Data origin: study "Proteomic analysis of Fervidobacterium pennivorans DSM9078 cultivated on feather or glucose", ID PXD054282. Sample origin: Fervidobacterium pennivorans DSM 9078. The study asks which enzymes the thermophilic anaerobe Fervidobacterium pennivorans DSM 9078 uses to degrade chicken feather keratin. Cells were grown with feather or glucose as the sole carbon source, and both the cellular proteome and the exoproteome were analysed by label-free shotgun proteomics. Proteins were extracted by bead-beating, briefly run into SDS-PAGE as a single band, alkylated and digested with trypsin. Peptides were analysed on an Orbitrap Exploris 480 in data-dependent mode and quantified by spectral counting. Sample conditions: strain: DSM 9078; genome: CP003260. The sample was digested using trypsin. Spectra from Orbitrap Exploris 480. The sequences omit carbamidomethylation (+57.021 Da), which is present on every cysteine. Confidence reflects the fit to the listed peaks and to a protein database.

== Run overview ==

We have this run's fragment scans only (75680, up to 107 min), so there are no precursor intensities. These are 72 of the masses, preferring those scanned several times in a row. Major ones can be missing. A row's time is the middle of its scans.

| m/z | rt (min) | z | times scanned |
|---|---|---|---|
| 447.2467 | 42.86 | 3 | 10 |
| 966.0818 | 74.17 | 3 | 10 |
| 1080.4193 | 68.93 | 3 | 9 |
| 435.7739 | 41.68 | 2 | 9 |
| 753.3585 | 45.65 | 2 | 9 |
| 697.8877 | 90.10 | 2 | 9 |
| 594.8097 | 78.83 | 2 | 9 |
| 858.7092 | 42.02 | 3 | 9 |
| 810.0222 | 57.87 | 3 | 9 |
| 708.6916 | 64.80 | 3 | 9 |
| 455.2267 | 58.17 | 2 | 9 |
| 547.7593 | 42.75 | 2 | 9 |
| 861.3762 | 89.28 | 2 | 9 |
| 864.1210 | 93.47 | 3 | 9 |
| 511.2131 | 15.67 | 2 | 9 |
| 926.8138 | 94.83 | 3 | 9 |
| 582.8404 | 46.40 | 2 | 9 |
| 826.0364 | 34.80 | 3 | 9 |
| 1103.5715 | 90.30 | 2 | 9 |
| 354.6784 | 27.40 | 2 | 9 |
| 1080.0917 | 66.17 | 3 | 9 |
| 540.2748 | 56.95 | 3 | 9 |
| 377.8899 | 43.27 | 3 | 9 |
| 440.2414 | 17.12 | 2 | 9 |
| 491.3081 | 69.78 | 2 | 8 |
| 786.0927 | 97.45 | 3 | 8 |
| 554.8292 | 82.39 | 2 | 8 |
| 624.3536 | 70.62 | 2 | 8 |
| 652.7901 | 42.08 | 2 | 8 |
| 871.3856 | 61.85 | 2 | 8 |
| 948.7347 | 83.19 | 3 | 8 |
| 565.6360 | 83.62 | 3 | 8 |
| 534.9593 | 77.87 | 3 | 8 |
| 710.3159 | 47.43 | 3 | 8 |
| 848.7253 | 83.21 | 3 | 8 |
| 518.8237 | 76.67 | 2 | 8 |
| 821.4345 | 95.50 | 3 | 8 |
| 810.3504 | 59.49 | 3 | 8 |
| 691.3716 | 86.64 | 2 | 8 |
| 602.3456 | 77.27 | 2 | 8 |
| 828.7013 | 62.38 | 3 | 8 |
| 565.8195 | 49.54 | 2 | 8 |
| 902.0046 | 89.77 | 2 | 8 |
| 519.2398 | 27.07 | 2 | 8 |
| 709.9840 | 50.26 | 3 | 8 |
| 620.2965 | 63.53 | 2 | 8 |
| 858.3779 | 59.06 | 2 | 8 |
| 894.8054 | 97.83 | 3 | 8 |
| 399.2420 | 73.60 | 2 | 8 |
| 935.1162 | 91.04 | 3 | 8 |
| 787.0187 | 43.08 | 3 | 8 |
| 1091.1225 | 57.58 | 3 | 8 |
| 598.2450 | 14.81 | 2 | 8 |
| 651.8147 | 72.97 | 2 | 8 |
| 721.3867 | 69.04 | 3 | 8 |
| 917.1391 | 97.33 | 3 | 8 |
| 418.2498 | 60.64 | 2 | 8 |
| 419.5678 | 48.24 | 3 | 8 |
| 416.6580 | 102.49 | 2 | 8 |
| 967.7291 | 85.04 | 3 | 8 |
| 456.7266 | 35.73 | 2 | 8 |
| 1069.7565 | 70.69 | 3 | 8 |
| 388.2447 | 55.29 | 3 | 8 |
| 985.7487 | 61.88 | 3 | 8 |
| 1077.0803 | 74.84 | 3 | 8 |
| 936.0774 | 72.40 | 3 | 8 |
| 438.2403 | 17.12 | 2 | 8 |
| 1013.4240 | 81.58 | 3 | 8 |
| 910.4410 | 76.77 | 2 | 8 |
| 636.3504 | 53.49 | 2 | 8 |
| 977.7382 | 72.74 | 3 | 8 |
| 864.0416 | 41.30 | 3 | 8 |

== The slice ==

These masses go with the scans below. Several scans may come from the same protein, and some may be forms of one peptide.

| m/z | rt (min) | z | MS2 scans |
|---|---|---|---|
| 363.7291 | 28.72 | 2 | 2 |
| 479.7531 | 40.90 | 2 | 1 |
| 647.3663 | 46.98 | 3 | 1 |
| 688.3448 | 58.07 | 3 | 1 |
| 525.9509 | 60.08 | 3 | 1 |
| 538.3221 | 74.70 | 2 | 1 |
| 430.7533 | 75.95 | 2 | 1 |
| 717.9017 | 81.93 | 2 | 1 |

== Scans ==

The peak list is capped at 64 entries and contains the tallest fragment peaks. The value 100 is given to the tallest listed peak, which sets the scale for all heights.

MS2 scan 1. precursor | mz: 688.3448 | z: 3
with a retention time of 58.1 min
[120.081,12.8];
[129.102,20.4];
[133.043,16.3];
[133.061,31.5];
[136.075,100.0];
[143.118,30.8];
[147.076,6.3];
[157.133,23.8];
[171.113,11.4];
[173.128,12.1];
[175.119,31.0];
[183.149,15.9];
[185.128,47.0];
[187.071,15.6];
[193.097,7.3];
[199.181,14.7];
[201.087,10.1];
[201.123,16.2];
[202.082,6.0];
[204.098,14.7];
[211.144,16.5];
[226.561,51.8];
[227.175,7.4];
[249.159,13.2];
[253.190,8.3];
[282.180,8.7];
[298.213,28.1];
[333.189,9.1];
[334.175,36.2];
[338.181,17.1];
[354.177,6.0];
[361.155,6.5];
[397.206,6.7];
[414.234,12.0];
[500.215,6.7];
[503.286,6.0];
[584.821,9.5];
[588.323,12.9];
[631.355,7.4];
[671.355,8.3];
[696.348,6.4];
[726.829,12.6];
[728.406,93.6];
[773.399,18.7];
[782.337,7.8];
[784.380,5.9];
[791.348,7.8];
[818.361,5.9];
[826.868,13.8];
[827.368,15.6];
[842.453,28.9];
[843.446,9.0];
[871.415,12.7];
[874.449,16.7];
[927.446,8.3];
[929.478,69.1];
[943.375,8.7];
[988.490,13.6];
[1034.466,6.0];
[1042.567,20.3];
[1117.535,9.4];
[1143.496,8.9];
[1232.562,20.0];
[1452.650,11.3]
ID: LAIIAEGYDENTGQHIYR
ID confidence: 99%
From: Response regulator containing a CheY-like receiver domain and an HD-GYP domain (Ferpe_1882, H9UEI8)
Marked peaks: {"immonium Y": 136.075, "a2": 157.133, "y1": 175.119, "b2": 185.128, "b3": 298.213, "y2": 338.181, "y4": 588.323, "y12²⁺": 726.829, "y6": 773.399, "y13-H2O²⁺": 782.337, "y13²⁺": 791.348, "y14-NH3²⁺": 818.361, "y14²⁺": 826.868, "y14²⁺+i": 827.368, "y7": 874.449, "y8": 988.490, "y9": 1117.535, "y10": 1232.562, "y12": 1452.650}
Another precursor seems to contribute: GLYLSNPGAGIGTR [z=2] - b2 171.113, y3 333.189, b3 334.175, y8 728.406, y10 929.478, y11 1042.567

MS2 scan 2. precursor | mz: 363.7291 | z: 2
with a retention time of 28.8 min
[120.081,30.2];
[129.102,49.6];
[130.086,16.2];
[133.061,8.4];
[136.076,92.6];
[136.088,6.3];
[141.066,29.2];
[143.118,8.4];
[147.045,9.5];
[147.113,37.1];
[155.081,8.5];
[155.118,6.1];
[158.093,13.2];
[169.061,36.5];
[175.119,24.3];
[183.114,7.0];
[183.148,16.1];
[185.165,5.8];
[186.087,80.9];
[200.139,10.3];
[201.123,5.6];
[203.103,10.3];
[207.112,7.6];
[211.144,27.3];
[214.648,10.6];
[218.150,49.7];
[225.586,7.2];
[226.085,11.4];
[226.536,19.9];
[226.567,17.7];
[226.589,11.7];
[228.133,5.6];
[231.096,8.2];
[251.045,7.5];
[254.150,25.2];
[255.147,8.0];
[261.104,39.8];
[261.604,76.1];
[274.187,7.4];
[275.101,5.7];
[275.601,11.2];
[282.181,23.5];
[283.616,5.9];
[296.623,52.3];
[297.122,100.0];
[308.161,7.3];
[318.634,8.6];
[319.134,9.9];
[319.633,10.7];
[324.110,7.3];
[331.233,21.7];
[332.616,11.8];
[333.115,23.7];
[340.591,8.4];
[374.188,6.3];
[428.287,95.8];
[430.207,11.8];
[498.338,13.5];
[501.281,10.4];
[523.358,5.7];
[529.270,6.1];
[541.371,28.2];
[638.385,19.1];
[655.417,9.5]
ID: ANLPLAK
ID confidence: 99%
From: Response regulator containing a CheY-like receiver domain and an HD-GYP domain (Ferpe_1882, H9UEI8)
Marked peaks: {"y1-H2O": 129.102, "y1-NH3": 130.086, "y1": 147.113, "a2": 158.093, "b2-NH3": 169.061, "b2": 186.087, "y2-H2O": 200.139, "y2-NH3": 201.123, "y4²⁺": 214.648, "y2": 218.150, "internal PLA": 282.181, "y3": 331.233, "y4": 428.287, "y5": 541.371, "y6-NH3": 638.385, "y6": 655.417}

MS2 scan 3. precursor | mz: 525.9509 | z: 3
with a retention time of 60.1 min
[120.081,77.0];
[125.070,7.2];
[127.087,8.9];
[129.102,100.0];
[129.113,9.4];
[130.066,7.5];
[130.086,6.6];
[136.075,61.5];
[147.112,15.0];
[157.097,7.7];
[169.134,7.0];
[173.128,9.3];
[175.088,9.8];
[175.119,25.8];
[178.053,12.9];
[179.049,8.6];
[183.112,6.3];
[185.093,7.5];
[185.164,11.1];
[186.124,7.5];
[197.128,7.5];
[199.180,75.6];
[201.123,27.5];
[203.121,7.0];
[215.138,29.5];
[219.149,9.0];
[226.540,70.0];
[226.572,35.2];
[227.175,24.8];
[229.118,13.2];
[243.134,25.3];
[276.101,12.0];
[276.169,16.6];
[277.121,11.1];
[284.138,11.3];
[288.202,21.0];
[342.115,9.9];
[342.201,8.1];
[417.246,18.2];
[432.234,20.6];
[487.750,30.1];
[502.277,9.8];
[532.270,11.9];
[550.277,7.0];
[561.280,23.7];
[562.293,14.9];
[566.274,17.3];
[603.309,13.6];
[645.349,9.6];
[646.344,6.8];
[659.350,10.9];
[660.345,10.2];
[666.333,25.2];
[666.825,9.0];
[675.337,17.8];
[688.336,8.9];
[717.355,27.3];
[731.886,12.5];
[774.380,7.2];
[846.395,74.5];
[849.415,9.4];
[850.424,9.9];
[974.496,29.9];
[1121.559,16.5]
ID: ILEVFKENADEIR
ID confidence: 99%
From: Response regulator containing a CheY-like receiver domain and an HD-GYP domain (Ferpe_1882, H9UEI8)
Marked peaks: {"immonium F": 120.081, "immonium R": 129.113, "y1": 175.119, "a2": 199.180, "internal EV-CO": 201.123, "internal LE-CO": 215.138, "b2": 227.175, "internal EV": 229.118, "internal LE": 243.134, "internal FK": 276.169, "y2": 288.202, "internal LEV": 342.201, "y3": 417.246, "y8²⁺": 487.750, "y4": 532.270, "y9²⁺": 561.280, "y5": 603.309, "y11-H2O²⁺": 666.333, "y11-NH3²⁺": 666.825, "y11²⁺": 675.337, "y6": 717.355, "y12²⁺": 731.886, "y7": 846.395, "y8": 974.496, "y9": 1121.559}

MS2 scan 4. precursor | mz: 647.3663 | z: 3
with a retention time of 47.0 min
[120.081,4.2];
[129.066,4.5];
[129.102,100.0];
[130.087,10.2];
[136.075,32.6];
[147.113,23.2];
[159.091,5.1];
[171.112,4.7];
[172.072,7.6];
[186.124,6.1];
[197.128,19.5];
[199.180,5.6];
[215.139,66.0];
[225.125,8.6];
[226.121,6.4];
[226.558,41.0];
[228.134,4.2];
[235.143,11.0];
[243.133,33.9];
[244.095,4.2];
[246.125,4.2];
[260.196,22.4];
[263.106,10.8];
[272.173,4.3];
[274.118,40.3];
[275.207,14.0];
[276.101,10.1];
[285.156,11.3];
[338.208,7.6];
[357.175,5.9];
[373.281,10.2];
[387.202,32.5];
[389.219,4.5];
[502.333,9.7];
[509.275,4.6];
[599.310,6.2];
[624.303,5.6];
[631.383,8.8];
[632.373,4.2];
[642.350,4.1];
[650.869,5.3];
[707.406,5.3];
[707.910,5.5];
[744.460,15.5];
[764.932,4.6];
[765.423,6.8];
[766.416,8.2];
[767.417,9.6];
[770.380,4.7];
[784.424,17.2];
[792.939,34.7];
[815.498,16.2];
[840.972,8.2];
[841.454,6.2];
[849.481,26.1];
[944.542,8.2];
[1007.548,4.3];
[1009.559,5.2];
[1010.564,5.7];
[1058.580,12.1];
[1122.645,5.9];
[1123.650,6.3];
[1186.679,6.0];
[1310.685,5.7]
ID: ELIGNLNKNEALENIKK
ID confidence: 99%
From: Response regulator containing a CheY-like receiver domain and an HD-GYP domain (Ferpe_1882, H9UEI8)
Marked peaks: {"y1-H2O": 129.102, "y1-NH3": 130.087, "y1": 147.113, "internal IG": 171.112, "internal GN": 172.072, "a2": 215.139, "b2-H2O": 225.125, "internal NL": 228.134, "b2": 243.133, "internal NE": 244.095, "y2": 275.207, "internal IGN": 285.156, "b3-H2O": 338.208, "internal LEN": 357.175, "y4": 502.333, "b5-H2O": 509.275, "y5": 631.383, "y11-NH3²⁺": 642.350, "y11²⁺": 650.869, "y12²⁺": 707.406, "y12²⁺+i": 707.910, "y6": 744.460, "y14-NH3²⁺": 784.424, "y14²⁺": 792.939, "y7": 815.498, "y15-NH3²⁺": 840.972, "y15²⁺": 849.481, "y8": 944.542, "y9": 1058.580, "y10": 1186.679}

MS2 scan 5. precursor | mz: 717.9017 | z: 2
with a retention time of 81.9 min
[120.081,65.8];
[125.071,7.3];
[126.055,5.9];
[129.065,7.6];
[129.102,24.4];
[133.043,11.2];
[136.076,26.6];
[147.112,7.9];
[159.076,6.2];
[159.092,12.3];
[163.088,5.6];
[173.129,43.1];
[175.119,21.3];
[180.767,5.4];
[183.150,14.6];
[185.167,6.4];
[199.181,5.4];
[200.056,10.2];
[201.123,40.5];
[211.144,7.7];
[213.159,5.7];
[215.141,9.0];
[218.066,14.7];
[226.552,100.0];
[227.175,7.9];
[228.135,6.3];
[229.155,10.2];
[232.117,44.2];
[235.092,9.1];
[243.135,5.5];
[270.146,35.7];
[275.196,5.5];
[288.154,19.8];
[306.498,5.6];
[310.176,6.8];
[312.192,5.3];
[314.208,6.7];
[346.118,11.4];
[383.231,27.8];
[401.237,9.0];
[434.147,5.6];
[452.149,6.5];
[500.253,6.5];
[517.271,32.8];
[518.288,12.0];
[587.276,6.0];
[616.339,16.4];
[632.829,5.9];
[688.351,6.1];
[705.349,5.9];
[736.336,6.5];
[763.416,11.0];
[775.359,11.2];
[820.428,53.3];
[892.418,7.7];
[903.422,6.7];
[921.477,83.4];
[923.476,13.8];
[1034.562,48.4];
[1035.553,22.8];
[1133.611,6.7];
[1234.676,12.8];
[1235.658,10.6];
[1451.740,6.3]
ID: SISIITGFVPGTSR
ID confidence: 99%
From: Response regulator containing a CheY-like receiver domain and an HD-GYP domain (Ferpe_1882, H9UEI8)
Marked peaks: {"immonium F": 120.081, "internal TG": 159.076, "a2": 173.129, "y1": 175.119, "internal II-CO": 199.181, "b2": 201.123, "internal IT": 215.141, "internal II": 227.175, "b3-H2O": 270.146, "b3": 288.154, "internal ISI": 314.208, "b4-H2O": 383.231, "b4": 401.237, "y5": 517.271, "y6": 616.339, "y7": 763.416, "y8": 820.428, "y9": 921.477, "y10": 1034.562, "y12": 1234.676}

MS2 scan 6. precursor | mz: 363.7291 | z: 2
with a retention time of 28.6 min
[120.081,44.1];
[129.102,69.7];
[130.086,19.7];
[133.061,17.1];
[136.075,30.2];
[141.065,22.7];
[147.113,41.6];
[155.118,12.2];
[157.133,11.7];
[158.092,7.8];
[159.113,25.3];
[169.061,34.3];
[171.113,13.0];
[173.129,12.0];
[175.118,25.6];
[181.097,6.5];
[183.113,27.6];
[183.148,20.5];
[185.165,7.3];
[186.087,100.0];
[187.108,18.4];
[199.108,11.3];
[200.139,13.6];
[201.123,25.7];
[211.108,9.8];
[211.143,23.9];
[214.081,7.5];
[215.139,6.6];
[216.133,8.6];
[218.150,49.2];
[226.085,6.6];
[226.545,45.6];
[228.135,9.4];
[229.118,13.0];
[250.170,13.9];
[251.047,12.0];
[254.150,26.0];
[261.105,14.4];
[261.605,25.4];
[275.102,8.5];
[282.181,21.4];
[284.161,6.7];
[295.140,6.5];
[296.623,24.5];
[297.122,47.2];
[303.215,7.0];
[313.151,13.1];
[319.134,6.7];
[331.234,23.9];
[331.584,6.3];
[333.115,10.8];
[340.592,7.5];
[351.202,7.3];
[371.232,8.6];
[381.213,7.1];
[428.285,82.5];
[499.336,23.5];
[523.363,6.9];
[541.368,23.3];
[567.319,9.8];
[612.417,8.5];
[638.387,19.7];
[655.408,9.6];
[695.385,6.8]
Same precursor as scan 2 and at about the same time. The peaks in common include that scan's b2, y1, y2, y3, y4, y5 and y6.
ID: ANLPLAK
ID confidence: 99%
From: Response regulator containing a CheY-like receiver domain and an HD-GYP domain (Ferpe_1882, H9UEI8)
Marked peaks: {"y1-H2O": 129.102, "y1-NH3": 130.086, "y1": 147.113, "a2": 158.092, "b2-NH3": 169.061, "b2": 186.087, "y2-H2O": 200.139, "y2-NH3": 201.123, "y2": 218.150, "internal PLA": 282.181, "y3": 331.234, "y4": 428.285, "y5": 541.368, "y6-NH3": 638.387, "y6": 655.408}

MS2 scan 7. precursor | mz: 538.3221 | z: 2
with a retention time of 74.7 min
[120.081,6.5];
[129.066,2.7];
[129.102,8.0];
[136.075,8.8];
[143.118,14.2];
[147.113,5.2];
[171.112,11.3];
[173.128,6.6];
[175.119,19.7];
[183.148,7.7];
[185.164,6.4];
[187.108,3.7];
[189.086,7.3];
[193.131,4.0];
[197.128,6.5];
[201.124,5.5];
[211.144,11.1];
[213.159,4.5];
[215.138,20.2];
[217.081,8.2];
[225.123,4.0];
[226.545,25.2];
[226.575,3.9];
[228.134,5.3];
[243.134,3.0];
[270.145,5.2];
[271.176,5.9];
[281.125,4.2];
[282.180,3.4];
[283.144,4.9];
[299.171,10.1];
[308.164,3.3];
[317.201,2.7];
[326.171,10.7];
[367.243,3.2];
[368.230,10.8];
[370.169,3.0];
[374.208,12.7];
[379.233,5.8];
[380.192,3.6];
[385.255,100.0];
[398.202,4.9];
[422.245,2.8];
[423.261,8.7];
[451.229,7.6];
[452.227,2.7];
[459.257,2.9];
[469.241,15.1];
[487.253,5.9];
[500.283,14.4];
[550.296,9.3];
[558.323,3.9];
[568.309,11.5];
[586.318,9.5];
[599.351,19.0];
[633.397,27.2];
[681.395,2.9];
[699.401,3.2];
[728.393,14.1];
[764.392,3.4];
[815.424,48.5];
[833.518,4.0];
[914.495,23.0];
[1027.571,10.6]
ID: ELTVPIYLK
ID confidence: 90%
From: Response regulator containing a CheY-like receiver domain and an HD-GYP domain (Ferpe_1882, H9UEI8)
Marked peaks: {"y1-H2O": 129.102, "immonium Y": 136.075, "y1": 147.113, "a2": 215.138, "b2-H2O": 225.123, "b2": 243.134, "y5²⁺": 317.201, "b3-H2O": 326.171, "y3": 423.261, "y5": 633.397, "y7": 833.518}

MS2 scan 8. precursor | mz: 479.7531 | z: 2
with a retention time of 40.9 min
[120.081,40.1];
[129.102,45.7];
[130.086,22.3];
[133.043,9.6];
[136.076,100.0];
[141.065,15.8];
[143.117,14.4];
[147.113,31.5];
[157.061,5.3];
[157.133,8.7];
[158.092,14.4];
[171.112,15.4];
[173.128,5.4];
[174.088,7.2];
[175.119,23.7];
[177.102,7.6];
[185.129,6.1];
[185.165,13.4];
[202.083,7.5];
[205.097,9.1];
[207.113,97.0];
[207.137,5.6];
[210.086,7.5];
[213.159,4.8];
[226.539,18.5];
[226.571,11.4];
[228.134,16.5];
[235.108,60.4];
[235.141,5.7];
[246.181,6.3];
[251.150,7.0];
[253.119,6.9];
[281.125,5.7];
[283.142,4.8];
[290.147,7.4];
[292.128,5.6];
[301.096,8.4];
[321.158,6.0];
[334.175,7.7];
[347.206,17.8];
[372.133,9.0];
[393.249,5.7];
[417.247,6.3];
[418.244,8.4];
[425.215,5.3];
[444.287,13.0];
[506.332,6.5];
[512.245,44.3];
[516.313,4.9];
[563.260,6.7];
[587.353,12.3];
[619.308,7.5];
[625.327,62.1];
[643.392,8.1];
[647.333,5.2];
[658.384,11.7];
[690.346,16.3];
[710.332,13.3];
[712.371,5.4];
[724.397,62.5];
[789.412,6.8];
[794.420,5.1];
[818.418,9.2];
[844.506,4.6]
ID: AYVLSSYR
ID confidence: 99%
From: Response regulator containing a CheY-like receiver domain and an HD-GYP domain (Ferpe_1882, H9UEI8)
Marked peaks: {"immonium Y": 136.076, "y1-NH3": 158.092, "y1": 175.119, "internal VL-CO": 185.165, "a2": 207.113, "internal VL": 213.159, "b2": 235.108, "y2-NH3": 321.158, "b3": 334.175, "y3": 425.215, "y4": 512.245, "y5": 625.327, "y6": 724.397}

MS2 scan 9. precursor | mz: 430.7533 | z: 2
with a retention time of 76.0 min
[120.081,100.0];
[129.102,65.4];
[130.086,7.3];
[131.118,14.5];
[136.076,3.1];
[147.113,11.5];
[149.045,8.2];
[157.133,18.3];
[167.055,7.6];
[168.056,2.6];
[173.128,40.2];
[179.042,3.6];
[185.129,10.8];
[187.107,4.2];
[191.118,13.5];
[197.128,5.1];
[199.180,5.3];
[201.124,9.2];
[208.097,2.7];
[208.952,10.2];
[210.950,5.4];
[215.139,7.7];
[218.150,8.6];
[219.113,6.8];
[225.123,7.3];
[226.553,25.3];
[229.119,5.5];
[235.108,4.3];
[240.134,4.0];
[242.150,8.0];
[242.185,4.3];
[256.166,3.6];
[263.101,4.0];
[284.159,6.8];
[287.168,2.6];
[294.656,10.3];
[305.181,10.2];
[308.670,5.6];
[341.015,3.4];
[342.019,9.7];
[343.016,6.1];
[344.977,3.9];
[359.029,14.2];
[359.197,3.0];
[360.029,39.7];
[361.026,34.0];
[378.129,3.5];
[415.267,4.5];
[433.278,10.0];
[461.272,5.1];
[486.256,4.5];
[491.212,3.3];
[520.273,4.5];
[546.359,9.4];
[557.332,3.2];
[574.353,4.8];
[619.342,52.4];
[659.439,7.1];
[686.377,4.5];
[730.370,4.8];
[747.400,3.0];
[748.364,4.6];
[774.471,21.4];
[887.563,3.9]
ID: no confident match

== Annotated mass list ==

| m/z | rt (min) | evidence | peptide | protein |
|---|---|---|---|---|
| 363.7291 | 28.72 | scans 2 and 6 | ANLPLAK | Response regulator containing a CheY-like receiver domain and an HD-GYP domain (H9UEI8) |
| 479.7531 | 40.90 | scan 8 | AYVLSSYR | Response regulator containing a CheY-like receiver domain and an HD-GYP domain (H9UEI8) |
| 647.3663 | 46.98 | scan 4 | ELIGNLNKNEALENIKK | Response regulator containing a CheY-like receiver domain and an HD-GYP domain (H9UEI8) |
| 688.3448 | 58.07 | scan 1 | LAIIAEGYDENTGQHIYR | Response regulator containing a CheY-like receiver domain and an HD-GYP domain (H9UEI8) |
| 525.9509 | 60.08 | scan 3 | ILEVFKENADEIR | Response regulator containing a CheY-like receiver domain and an HD-GYP domain (H9UEI8) |
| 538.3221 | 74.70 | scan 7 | ELTVPIYLK | Response regulator containing a CheY-like receiver domain and an HD-GYP domain (H9UEI8) |
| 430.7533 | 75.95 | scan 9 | no label | - |
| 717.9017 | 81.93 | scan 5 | SISIITGFVPGTSR | Response regulator containing a CheY-like receiver domain and an HD-GYP domain (H9UEI8) |

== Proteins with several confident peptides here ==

- Scans 1, 2, 3, 4, 5, 6, 7 and 8: 7 peptides of Response regulator containing a CheY-like receiver domain and an HD-GYP domain (Ferpe_1882, H9UEI8). These scans cover residues 77-100, 152-165, 251-267, 389-406 and 556-568 of its 588 residues.